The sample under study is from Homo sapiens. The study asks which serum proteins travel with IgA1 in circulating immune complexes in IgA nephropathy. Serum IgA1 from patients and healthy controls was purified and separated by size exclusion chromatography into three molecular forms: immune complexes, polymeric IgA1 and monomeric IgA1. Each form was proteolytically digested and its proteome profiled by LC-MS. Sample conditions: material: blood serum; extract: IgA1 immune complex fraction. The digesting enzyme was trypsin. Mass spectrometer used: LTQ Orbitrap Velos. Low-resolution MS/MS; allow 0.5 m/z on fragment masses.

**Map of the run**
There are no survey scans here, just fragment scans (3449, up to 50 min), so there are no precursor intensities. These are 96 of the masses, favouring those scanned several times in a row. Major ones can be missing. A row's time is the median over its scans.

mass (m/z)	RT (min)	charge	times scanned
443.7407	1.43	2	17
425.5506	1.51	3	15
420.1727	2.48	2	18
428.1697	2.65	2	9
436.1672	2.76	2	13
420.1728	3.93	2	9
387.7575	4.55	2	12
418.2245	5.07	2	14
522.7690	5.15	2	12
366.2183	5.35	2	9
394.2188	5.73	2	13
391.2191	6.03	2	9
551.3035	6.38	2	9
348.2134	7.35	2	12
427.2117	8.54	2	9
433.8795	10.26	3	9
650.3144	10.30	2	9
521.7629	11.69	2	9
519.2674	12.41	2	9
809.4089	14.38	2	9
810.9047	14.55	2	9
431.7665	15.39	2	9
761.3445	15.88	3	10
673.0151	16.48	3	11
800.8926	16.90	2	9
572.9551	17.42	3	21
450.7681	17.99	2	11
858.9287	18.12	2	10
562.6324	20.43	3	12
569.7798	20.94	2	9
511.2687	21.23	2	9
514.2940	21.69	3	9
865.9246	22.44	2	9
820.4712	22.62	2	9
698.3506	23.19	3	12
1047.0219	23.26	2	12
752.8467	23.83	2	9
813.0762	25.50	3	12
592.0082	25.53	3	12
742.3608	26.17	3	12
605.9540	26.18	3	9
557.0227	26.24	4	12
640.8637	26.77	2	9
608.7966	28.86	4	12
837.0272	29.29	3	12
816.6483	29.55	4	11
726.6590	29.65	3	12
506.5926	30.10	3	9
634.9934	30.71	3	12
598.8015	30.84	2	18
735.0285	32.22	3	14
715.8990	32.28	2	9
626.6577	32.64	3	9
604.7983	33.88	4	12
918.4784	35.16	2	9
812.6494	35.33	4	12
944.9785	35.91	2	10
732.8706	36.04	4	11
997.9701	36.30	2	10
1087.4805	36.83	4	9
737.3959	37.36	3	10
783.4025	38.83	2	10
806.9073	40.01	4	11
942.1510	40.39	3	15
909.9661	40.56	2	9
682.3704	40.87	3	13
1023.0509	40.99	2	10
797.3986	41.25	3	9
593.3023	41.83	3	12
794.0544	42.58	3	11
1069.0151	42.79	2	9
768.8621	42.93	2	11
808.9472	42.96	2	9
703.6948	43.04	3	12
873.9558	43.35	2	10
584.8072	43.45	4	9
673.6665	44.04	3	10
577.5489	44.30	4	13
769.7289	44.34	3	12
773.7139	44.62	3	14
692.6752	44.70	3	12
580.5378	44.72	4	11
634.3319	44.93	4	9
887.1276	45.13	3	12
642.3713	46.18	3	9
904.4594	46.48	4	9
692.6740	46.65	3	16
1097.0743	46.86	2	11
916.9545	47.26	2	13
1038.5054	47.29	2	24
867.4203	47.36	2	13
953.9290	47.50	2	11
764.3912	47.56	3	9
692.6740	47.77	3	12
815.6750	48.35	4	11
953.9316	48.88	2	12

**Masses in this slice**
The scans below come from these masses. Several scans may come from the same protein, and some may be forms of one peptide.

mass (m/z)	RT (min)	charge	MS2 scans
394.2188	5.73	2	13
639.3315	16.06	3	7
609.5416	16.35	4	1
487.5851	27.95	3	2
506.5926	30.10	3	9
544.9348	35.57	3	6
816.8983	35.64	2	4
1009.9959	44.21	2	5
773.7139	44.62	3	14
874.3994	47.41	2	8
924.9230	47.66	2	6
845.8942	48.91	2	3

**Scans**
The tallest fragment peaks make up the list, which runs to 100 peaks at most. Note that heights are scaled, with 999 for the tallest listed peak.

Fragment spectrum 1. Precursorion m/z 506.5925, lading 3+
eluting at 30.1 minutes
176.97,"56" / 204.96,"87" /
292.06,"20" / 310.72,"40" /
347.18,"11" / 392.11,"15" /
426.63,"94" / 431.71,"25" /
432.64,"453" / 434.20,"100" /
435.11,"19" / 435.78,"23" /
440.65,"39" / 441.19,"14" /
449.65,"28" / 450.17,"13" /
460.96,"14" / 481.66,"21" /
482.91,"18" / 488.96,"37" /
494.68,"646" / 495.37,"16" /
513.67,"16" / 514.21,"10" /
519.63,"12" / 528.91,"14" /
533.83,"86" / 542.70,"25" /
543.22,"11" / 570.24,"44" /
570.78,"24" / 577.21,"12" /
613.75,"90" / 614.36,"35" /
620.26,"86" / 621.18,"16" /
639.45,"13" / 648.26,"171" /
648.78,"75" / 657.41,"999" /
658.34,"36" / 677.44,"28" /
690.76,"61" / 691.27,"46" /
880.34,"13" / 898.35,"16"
Matches:
- GFSSLKDYWSTVK | 99%
Annotation:
434.20 → y4+
570.24 → y9++
613.75 → y10++
657.41 → y11++
204.96 → b2+
292.06 → b3+
542.70 → b9++
648.26 → y11-H2O++
432.64 → y11-H2O+++
533.83 → b9-H2O++
677.44 → b12-H2O++
176.97 → a2+
620.26 → y5+ or b6+
435.11 → y4+ M+1

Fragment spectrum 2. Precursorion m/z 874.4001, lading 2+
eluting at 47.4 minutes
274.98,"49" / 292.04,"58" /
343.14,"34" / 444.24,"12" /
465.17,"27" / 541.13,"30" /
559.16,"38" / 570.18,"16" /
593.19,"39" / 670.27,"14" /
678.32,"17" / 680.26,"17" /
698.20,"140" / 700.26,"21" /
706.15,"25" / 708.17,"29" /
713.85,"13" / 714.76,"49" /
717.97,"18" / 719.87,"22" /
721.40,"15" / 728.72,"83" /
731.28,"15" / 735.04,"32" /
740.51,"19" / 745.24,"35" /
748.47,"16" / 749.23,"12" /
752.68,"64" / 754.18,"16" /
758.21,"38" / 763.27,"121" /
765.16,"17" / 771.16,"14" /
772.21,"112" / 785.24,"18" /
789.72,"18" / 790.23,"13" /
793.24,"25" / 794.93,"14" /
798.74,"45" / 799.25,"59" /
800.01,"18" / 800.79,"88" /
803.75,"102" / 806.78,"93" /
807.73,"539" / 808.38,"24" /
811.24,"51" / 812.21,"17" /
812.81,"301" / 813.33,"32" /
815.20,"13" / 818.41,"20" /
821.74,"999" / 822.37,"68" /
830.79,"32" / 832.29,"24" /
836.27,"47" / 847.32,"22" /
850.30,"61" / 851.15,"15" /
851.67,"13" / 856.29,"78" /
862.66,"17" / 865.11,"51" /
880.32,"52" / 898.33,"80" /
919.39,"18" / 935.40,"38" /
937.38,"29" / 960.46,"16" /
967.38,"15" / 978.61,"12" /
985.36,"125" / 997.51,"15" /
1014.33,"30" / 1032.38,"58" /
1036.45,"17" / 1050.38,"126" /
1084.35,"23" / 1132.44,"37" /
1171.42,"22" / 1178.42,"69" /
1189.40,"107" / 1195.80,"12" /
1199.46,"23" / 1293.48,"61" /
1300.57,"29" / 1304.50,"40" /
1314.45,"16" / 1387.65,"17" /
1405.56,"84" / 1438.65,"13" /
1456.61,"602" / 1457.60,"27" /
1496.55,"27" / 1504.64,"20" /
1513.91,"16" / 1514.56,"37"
Matches:
- GWVTDGFSSLKDYWS | 99%
Annotation:
292.04 → y2+
698.20 → y5+
811.24 → y6+
898.33 → y7+
985.36 → y8+
1132.44 → y9+
1189.40 → y10+
1304.50 → y11+
1405.56 → y12+
1504.64 → y13+
343.14 → b3+
559.16 → b5+
763.27 → b7+
850.30 → b8+
937.38 → b9+
1050.38 → b10+
1178.42 → b11+
1293.48 → b12+
1456.61 → b13+
728.72 → b13++
821.74 → b14++
274.98 → y2-NH3+
793.24 → y6-H2O+
880.32 → y7-H2O+
1171.42 → y10-H2O+
541.13 → b5-H2O+
745.24 → b7-H2O+
832.29 → b8-H2O+
1032.38 → b10-H2O+
812.81 → b14-H2O++
812.21 → y6+ M+1
851.15 → b8+ M+1
1457.60 → b13+ M+1

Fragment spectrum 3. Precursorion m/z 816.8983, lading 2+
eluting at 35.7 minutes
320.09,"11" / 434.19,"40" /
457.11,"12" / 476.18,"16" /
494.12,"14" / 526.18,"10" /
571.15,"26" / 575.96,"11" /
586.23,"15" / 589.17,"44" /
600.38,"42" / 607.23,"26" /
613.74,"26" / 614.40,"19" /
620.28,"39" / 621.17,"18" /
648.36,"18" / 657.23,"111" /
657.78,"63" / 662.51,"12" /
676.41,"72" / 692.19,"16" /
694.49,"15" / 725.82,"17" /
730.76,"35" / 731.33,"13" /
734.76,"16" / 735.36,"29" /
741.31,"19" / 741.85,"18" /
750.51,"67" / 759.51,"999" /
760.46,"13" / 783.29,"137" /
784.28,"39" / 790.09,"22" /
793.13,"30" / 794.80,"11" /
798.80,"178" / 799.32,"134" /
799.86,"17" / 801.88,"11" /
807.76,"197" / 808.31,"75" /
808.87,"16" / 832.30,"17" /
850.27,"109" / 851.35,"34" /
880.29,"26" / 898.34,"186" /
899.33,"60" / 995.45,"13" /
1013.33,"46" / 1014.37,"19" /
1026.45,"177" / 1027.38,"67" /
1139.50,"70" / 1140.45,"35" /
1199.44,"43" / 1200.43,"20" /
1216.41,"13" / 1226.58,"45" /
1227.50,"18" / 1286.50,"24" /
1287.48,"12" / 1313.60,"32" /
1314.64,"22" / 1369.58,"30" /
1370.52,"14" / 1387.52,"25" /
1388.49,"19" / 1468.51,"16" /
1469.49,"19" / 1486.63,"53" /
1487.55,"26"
Compared with scan 1, the neutral mass is about 115.03 Da heavier. The peaks in common include scan 1's y4+, y10++ and y11++.
Matches:
- DGFSSLKDYWSTVK | 99%
Annotation:
434.19 → y4+
620.28 → y5+
783.29 → y6+
898.34 → y7+
1026.45 → y8+
1139.50 → y9+
1226.58 → y10+
613.74 → y10++
1313.60 → y11+
657.23 → y11++
730.76 → y12++
759.51 → y13++
607.23 → b6+
735.36 → b7+
850.27 → b8+
1013.33 → b9+
1199.44 → b10+
1286.50 → b11+
1387.52 → b12+
1486.63 → b13+
880.29 → y7-H2O+
589.17 → b6-H2O+
1369.58 → b12-H2O+
807.76 → p-H2O++
621.17 → y5+ M+1
784.28 → y6+ M+1
851.35 → b8+ M+1
899.33 → y7+ M+1
1014.37 → b9+ M+1
1027.38 → y8+ M+1
1140.45 → y9+ M+1
1200.43 → b10+ M+1
1227.50 → y10+ M+1
1287.48 → b11+ M+1
1314.64 → y11+ M+1
1388.49 → b12+ M+1
1487.55 → b13+ M+1

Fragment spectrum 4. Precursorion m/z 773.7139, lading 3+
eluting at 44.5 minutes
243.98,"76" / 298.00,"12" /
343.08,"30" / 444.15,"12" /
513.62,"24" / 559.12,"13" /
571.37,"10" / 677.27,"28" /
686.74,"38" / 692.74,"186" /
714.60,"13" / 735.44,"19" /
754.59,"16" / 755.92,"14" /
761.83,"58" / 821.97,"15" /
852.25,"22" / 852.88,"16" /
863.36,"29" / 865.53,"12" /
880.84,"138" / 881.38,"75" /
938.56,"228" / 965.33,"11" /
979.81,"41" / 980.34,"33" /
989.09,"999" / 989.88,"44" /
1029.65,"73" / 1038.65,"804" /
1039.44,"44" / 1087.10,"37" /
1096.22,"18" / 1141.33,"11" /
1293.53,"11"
Relative to scan 2, the neutral mass is about 571.33 Da heavier. Recurring here: scan 2's b3+, b5+ and b12+. Moved by the same mass: scan 2's y2+ to 863.36 (y7+ here).
Matches:
- GWVTDGFSSLKDYWSTVKDK | 99%
Annotation:
677.27 → y6+
863.36 → y7+
852.25 → y14++
880.84 → y15++
938.56 → y16++
989.09 → y17++
1038.65 → y18++
692.74 → y18+++
243.98 → b2+
343.08 → b3+
444.15 → b4+
559.12 → b5+
1293.53 → b12+
1087.10 → b19++
979.81 → y17-H2O++

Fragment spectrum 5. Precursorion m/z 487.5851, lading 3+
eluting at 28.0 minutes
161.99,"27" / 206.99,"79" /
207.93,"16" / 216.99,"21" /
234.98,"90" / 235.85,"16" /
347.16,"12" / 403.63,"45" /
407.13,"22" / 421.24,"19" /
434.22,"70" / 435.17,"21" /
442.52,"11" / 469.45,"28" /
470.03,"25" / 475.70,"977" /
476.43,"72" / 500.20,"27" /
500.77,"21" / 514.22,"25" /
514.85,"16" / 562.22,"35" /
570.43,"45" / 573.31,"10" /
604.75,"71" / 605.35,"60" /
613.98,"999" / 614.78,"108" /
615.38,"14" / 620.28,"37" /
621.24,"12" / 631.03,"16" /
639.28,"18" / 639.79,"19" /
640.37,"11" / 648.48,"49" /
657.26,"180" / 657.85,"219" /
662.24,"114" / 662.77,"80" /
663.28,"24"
Compared with scan 1, the neutral mass is about 57.02 Da lighter. Recurring here: scan 1's y4+, y9++, y10++ and y11++. Shifted by that mass: scan 1's b3+ to 234.98 (b2+ here).
Matches:
- FSSLKDYWSTVK | 99%
Annotation:
434.22 → y4+
620.28 → y5+
570.43 → y9++
613.98 → y10++
657.26 → y11++
234.98 → b2+
216.99 → b2-H2O+
206.99 → a2+
621.24 → y5+ M+1

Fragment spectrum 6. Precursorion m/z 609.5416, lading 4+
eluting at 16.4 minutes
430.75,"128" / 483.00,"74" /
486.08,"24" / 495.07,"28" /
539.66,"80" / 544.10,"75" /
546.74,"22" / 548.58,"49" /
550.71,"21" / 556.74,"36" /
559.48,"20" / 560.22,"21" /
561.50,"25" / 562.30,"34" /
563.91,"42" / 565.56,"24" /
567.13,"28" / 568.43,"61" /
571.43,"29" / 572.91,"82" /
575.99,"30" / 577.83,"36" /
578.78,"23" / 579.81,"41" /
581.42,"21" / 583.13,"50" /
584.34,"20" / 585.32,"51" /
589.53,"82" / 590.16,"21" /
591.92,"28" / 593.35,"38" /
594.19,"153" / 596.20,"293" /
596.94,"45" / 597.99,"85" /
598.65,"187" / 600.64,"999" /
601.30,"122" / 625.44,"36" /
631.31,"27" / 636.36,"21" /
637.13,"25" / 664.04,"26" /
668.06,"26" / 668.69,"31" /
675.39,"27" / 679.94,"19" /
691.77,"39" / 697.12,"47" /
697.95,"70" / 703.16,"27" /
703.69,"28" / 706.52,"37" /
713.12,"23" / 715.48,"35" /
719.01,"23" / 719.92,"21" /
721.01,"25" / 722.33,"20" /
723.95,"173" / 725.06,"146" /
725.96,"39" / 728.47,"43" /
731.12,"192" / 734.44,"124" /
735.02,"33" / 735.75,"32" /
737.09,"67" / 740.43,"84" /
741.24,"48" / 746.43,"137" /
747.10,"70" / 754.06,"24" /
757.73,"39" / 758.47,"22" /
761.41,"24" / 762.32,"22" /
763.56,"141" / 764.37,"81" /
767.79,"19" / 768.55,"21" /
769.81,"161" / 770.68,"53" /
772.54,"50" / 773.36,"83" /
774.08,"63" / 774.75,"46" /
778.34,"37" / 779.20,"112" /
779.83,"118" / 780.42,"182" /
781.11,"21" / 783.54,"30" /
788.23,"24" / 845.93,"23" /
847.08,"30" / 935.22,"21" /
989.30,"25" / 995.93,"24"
Matches: unassigned

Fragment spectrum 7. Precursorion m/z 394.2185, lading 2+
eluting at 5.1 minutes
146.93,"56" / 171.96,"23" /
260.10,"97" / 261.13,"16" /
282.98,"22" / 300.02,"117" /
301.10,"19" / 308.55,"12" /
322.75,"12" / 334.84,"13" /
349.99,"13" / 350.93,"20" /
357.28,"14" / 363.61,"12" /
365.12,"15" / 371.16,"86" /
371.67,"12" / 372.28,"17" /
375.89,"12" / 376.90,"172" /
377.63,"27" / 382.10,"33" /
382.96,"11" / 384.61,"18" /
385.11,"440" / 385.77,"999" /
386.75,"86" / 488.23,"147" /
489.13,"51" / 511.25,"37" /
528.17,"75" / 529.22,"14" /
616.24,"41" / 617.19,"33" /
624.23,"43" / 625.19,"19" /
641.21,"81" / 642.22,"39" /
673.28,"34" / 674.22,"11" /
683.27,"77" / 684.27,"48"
Matches:
- NGQVEIK | 70%
Annotation:
146.93 → y1+
260.10 → y2+
488.23 → y4+
616.24 → y5+
673.28 → y6+
171.96 → b2+
300.02 → b3+
528.17 → b5+
641.21 → b6+
371.16 → y3-H2O+
282.98 → b3-NH3+
382.10 → b4-NH3+
511.25 → b5-NH3+
624.23 → b6-NH3+
385.11 → p-H2O++
382.96 → b4-NH3+ M+1
489.13 → y4+ M+1
529.22 → b5+ M+1
625.19 → b6-NH3+ M+1
642.22 → b6+ M+1
674.22 → y6+ M+1

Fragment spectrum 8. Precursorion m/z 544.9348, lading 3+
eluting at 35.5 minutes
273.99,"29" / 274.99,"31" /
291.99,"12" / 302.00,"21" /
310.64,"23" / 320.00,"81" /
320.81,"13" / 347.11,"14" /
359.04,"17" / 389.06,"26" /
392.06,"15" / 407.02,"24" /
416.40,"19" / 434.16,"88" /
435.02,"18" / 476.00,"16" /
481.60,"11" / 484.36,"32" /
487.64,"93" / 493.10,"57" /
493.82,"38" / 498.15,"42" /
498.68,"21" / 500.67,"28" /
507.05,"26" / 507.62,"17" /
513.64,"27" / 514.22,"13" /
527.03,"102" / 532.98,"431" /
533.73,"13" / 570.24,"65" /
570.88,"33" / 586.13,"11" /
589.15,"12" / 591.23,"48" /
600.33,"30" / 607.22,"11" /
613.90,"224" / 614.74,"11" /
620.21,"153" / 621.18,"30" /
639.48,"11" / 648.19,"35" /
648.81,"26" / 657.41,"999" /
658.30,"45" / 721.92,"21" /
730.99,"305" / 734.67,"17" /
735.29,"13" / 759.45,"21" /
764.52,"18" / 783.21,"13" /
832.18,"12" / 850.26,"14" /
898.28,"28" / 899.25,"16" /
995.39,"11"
Same neutral mass as scan 3, in a different charge state and at about the same time. Recurring here: that scan's b8+, y4+, y5+, y7+, y10++, y11++, y12++ and y13++.
Matches:
- DGFSSLKDYWSTVK | 99%
Annotation:
434.16 → y4+
620.21 → y5+
310.64 → y5++
898.28 → y7+
513.64 → y8++
570.24 → y9++
613.90 → y10++
657.41 → y11++
730.99 → y12++
487.64 → y12+++
759.45 → y13++
320.00 → b3+
407.02 → b4+
735.29 → b7+
850.26 → b8+
507.05 → b9++
600.33 → b10++
648.19 → y11-H2O++
302.00 → b3-H2O+
389.06 → b4-H2O+
498.15 → b9-H2O++
591.23 → b10-H2O++
435.02 → y4+ M+1
621.18 → y5+ M+1
899.25 → y7+ M+1

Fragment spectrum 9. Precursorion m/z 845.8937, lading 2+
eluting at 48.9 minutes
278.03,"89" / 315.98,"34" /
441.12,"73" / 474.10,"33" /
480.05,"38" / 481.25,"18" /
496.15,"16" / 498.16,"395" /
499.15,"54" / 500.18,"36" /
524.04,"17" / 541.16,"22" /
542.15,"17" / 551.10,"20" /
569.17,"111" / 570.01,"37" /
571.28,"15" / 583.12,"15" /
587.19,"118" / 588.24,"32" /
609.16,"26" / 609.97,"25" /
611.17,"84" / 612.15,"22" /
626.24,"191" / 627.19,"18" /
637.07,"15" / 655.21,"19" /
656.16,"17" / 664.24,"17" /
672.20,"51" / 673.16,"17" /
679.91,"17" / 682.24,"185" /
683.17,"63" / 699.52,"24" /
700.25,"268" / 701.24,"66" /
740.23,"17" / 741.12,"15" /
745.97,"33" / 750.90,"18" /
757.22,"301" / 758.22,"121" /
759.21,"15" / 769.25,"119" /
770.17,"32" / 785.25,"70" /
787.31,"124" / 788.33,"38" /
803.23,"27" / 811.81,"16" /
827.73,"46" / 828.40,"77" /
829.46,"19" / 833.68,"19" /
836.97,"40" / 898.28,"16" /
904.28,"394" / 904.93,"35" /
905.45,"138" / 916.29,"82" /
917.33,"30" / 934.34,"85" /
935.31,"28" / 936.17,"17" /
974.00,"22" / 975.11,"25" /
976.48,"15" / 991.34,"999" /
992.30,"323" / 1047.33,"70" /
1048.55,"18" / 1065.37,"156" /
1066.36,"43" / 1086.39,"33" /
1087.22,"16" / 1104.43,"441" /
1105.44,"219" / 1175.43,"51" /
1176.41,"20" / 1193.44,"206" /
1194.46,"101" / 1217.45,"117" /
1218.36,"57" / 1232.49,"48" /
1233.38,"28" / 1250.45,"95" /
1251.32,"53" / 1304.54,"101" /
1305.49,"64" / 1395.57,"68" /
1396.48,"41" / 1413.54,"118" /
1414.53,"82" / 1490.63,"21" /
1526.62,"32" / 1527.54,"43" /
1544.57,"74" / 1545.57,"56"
Matches:
- AEDASLLSFMQGYMK | 99%
Annotation:
278.03 → y2+
441.12 → y3+
498.16 → y4+
626.24 → y5+
757.22 → y6+
904.28 → y7+
991.34 → y8+
1104.43 → y9+
1217.45 → y10+
1304.54 → y11+
1490.63 → y13+
315.98 → b3+
474.10 → b5+
587.19 → b6+
700.25 → b7+
787.31 → b8+
934.34 → b9+
1065.37 → b10+
1193.44 → b11+
1250.45 → b12+
1413.54 → b13+
1544.57 → b14+
480.05 → y4-H2O+
1086.39 → y9-H2O+
569.17 → b6-H2O+
682.24 → b7-H2O+
769.25 → b8-H2O+
916.29 → b9-H2O+
1047.33 → b10-H2O+
1175.43 → b11-H2O+
1232.49 → b12-H2O+
1395.57 → b13-H2O+
1526.62 → b14-H2O+
1527.54 → b14-NH3+
836.97 → p-H2O++
499.15 → y4+ M+1
570.01 → b6-H2O+ M+1
588.24 → b6+ M+1
627.19 → y5+ M+1
683.17 → b7-H2O+ M+1
701.24 → b7+ M+1
758.22 → y6+ M+1
770.17 → b8-H2O+ M+1
788.33 → b8+ M+1
935.31 → b9+ M+1
992.30 → y8+ M+1
1066.36 → b10+ M+1
1087.22 → y9-H2O+ M+1
1105.44 → y9+ M+1
1194.46 → b11+ M+1
1218.36 → y10+ M+1
1251.32 → b12+ M+1
1305.49 → y11+ M+1
1414.53 → b13+ M+1
1545.57 → b14+ M+1

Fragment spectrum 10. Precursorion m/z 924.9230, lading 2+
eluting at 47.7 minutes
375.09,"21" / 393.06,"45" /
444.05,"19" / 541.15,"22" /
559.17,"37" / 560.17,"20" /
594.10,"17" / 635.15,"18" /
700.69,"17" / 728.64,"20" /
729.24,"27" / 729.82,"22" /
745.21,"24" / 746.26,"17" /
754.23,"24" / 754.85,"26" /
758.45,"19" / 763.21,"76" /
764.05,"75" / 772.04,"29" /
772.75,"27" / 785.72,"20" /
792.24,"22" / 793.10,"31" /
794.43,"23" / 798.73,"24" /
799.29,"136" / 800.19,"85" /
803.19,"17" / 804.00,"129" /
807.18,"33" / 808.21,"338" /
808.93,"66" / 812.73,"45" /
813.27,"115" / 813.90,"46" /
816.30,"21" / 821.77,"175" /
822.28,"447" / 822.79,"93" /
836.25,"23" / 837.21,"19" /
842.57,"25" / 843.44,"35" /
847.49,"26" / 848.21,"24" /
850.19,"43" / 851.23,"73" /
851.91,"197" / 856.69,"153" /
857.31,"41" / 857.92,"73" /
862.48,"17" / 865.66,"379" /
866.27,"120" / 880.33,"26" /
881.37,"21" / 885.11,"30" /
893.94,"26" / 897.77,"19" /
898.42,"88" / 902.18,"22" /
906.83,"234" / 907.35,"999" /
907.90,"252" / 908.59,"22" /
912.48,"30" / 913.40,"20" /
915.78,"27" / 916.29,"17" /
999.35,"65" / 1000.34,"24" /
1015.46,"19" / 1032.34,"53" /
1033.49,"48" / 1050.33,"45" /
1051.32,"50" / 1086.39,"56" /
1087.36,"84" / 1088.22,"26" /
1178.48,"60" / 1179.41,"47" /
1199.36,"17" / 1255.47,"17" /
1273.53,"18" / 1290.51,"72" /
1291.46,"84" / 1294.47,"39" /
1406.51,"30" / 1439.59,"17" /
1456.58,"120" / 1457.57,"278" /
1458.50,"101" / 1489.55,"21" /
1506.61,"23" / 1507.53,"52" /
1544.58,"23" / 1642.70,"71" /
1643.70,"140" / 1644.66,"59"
Relative to scan 2, the neutral mass is about 101.05 Da heavier. Recurring here: scan 2's b5+, b7+, b8+, b10+, b11+, b13+ and b14++. Shifted by that mass: scan 2's y2+ to 393.06 (y3+ here), y5+ to 799.29 (y6+ here), y6+ to 912.48 (y7+ here), y7+ to 999.35 (y8+ here), y8+ to 1086.39 (y9+ here).
Matches:
- GWVTDGFSSLKDYWST | 99%
Annotation:
393.06 → y3+
799.29 → y6+
912.48 → y7+
999.35 → y8+
1086.39 → y9+
1290.51 → y11+
1506.61 → y13+
559.17 → b5+
763.21 → b7+
850.19 → b8+
1050.33 → b10+
1178.48 → b11+
1456.58 → b13+
1642.70 → b14+
821.77 → b14++
865.66 → b15++
375.09 → y3-H2O+
1489.55 → y13-NH3+
541.15 → b5-H2O+
745.21 → b7-H2O+
1032.34 → b10-H2O+
800.19 → y6+ M+1
913.40 → y7+ M+1
1000.34 → y8+ M+1
1179.41 → b11+ M+1

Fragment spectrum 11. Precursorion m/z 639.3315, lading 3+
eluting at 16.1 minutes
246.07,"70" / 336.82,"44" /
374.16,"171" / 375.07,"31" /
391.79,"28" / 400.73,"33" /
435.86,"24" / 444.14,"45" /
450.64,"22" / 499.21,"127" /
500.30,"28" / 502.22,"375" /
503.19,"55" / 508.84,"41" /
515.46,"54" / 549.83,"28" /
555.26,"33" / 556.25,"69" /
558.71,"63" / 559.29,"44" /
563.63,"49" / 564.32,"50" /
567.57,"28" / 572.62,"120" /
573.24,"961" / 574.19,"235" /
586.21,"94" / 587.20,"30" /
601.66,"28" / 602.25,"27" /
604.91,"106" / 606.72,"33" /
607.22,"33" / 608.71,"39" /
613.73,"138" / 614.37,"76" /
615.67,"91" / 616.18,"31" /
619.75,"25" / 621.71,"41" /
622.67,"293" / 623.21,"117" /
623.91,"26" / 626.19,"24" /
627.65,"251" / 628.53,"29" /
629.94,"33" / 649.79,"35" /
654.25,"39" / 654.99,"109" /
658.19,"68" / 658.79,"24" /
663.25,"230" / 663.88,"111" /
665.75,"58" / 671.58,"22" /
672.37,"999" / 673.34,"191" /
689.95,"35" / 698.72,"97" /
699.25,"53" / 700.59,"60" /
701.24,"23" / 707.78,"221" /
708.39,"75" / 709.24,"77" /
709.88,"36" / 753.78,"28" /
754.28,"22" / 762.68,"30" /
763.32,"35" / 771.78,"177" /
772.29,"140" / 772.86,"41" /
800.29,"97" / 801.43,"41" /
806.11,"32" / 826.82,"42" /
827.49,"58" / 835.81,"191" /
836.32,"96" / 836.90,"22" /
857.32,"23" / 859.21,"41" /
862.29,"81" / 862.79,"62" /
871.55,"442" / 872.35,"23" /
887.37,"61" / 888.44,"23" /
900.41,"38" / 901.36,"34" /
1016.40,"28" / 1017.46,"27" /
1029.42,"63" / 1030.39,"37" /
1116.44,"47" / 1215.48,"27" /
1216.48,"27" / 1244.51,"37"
Matches:
- AKDALSSVQESQVAQQAR | 99%
Annotation:
246.07 → y2+
374.16 → y3+
502.22 → y4+
573.24 → y5+
800.29 → y7+
887.37 → y8+
1016.40 → y9+
508.84 → y9++
572.62 → y10++
665.75 → y12++
615.67 → y17+++
499.21 → b5+
586.21 → b6+
900.41 → b9+
450.64 → b9++
1029.42 → b10+
1116.44 → b11+
558.71 → b11++
1244.51 → b12+
623.21 → b12++
707.78 → b14++
771.78 → b15++
835.81 → b16++
871.55 → b17++
555.26 → y5-H2O+
556.25 → y5-NH3+
663.25 → b13-H2O++
698.72 → b14-H2O++
862.29 → b17-H2O++
672.37 → y6+ or b13++
375.07 → y3+ M+1
500.30 → b5+ M+1
503.19 → y4+ M+1
574.19 → y5+ M+1
587.20 → b6+ M+1
888.44 → y8+ M+1
1030.39 → b10+ M+1

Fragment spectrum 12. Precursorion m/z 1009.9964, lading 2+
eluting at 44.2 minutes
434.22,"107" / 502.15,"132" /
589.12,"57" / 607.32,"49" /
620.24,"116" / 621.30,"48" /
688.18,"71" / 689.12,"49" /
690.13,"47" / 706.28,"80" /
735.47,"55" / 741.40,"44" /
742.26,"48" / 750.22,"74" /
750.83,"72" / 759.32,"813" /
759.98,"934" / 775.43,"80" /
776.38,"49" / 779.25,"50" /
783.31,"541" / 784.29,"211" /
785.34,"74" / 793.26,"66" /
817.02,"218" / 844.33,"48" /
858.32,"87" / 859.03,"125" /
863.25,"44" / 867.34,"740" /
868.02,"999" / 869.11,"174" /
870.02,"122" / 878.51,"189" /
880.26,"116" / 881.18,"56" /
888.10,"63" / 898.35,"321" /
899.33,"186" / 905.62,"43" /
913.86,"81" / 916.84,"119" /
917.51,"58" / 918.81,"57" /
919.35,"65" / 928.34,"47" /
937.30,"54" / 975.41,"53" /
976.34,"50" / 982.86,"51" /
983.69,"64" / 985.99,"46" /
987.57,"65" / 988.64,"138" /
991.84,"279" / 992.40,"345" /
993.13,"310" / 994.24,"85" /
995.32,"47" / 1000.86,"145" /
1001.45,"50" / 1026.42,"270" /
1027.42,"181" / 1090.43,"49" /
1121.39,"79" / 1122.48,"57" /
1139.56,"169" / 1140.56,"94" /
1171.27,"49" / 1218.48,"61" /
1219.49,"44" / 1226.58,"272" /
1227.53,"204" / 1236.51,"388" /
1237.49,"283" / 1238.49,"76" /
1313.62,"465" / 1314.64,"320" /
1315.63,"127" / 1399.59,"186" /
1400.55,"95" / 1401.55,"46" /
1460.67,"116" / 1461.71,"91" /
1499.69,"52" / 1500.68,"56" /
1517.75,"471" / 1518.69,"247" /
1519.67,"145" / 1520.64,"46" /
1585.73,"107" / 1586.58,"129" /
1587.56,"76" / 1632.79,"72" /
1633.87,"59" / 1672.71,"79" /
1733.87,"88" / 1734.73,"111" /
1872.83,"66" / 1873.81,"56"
Compared with scan 8, the neutral mass is about 386.20 Da heavier. Recurring here: scan 8's y4+, y5+, y7+ and y13++. Moved by the same mass: that scan's b3+ to 706.28 (b6+ here), b4+ to 793.26 (b7+ here), b8+ to 1236.51 (b11+ here).
Matches:
- WVTDGFSSLKDYWSTVK | 99%
Annotation:
434.22 → y4+
620.24 → y5+
783.31 → y6+
898.35 → y7+
1026.42 → y8+
1139.56 → y9+
1226.58 → y10+
1313.62 → y11+
1460.67 → y12+
1517.75 → y13+
759.32 → y13++
1632.79 → y14+
817.02 → y14++
1733.87 → y15+
867.34 → y15++
916.84 → y16++
502.15 → b4+
706.28 → b6+
793.26 → b7+
880.26 → b8+
1236.51 → b11+
1399.59 → b12+
1585.73 → b13+
1672.71 → b14+
1872.83 → b16+
1499.69 → y13-H2O+
1500.68 → y13-NH3+
858.32 → y15-H2O++
688.18 → b6-H2O+
975.41 → b9-H2O+
1218.48 → b11-H2O+
1000.86 → p-H2O++
621.30 → y5+ M+1
784.29 → y6+ M+1
881.18 → b8+ M+1
899.33 → y7+ M+1
1027.42 → y8+ M+1
1140.56 → y9+ M+1
1227.53 → y10+ M+1
1237.49 → b11+ M+1
1314.64 → y11+ M+1
1400.55 → b12+ M+1
1461.71 → y12+ M+1
1518.69 → y13+ M+1
1586.58 → b13+ M+1
1633.87 → y14+ M+1
1734.73 → y15+ M+1
1873.81 → b16+ M+1

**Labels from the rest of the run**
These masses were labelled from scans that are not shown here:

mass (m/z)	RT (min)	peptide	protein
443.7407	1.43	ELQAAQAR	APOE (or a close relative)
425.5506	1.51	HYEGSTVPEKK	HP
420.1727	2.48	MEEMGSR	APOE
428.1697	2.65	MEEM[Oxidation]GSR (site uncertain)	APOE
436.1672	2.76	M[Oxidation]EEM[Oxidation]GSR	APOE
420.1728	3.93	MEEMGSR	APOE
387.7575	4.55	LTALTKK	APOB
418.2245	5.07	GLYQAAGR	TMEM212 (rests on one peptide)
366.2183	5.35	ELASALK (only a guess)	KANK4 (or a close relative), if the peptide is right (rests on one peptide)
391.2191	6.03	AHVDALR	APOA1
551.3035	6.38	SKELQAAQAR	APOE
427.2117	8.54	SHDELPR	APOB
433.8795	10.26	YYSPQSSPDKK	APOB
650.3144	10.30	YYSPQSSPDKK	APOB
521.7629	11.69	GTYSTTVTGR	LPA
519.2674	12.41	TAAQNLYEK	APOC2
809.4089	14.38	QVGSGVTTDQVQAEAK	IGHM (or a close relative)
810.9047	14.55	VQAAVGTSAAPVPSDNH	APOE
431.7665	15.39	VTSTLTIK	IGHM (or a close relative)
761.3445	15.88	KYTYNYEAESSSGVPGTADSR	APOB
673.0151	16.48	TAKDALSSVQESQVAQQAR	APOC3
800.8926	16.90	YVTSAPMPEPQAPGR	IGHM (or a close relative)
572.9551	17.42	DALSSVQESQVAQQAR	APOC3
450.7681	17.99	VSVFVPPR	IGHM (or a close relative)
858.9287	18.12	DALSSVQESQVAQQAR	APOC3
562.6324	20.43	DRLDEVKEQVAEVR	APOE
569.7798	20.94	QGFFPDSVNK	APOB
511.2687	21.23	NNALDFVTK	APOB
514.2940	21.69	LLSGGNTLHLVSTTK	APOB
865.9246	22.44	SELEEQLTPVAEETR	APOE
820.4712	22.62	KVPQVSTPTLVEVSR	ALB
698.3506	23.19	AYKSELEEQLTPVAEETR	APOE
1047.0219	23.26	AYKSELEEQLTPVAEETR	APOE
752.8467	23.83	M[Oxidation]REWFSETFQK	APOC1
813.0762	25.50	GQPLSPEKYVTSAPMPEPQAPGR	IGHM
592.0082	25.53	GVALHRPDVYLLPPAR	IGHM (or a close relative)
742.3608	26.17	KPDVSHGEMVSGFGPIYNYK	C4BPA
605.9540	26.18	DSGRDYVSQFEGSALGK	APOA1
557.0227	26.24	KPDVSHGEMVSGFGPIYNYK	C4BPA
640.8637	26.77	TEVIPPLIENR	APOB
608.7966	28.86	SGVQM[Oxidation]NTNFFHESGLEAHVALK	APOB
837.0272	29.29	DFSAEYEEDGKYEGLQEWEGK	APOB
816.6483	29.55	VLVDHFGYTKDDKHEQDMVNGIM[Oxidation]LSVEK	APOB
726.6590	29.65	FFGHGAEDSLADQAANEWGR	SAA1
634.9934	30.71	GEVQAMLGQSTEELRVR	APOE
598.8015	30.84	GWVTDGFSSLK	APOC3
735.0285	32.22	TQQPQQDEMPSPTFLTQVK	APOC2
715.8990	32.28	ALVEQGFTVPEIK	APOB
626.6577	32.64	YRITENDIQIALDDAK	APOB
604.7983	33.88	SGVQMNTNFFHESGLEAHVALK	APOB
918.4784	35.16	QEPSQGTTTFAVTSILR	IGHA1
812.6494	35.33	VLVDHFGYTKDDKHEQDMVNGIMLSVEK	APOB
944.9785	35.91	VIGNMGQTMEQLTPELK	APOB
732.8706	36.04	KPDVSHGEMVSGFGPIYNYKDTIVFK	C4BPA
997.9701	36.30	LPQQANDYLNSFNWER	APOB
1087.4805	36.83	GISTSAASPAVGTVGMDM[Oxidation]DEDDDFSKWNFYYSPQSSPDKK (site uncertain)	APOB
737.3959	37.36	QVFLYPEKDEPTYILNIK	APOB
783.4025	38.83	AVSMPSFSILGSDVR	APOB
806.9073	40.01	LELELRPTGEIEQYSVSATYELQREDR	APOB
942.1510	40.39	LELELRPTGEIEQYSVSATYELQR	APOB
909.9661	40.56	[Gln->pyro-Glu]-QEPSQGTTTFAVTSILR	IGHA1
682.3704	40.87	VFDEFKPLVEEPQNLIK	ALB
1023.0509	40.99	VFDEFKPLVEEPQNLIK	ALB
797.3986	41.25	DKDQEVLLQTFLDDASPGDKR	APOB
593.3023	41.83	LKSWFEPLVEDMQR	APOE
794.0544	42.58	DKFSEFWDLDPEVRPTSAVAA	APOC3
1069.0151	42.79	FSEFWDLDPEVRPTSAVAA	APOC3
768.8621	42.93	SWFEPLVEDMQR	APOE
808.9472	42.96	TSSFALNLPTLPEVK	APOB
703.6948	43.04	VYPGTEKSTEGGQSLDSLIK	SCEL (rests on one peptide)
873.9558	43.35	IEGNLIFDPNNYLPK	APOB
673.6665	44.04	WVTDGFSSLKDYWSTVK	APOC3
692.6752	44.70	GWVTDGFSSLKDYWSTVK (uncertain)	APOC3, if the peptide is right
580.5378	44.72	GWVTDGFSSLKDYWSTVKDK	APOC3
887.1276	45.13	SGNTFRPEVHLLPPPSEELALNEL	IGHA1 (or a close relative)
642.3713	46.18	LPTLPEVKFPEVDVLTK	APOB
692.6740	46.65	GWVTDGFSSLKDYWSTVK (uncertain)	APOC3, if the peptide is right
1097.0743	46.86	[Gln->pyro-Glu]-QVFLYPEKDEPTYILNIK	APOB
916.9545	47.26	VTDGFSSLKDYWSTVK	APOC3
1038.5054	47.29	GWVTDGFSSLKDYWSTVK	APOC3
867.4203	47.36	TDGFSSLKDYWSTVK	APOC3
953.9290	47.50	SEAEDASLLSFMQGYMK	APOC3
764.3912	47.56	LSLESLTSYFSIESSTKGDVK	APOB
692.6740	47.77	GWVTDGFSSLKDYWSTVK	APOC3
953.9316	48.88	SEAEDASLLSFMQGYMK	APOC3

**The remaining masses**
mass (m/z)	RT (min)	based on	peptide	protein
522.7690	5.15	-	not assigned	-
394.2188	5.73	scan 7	NGQVEIK (uncertain)	C4BPA, if the peptide is right
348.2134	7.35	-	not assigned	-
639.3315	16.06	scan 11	AKDALSSVQESQVAQQAR	APOC3
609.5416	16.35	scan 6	not assigned	-
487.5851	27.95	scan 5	FSSLKDYWSTVK	APOC3
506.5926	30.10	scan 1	GFSSLKDYWSTVK	APOC3
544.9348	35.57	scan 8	DGFSSLKDYWSTVK	APOC3
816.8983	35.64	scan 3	DGFSSLKDYWSTVK	APOC3
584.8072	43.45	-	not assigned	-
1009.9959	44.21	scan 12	WVTDGFSSLKDYWSTVK	APOC3
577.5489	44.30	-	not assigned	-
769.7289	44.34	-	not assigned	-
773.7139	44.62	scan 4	GWVTDGFSSLKDYWSTVKDK	APOC3
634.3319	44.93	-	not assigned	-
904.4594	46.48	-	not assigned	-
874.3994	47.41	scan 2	GWVTDGFSSLKDYWS	APOC3
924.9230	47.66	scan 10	GWVTDGFSSLKDYWST	APOC3
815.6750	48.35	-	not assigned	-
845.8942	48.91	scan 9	AEDASLLSFMQGYMK	APOC3

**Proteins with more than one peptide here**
- Scans 1, 2, 3, 4, 5, 8, 9, 10, 11 and 12: 9 peptides of Apolipoprotein C-III (APOC3, P02656). These scans cover residues 23-37 and 43-80 of its 99 residues.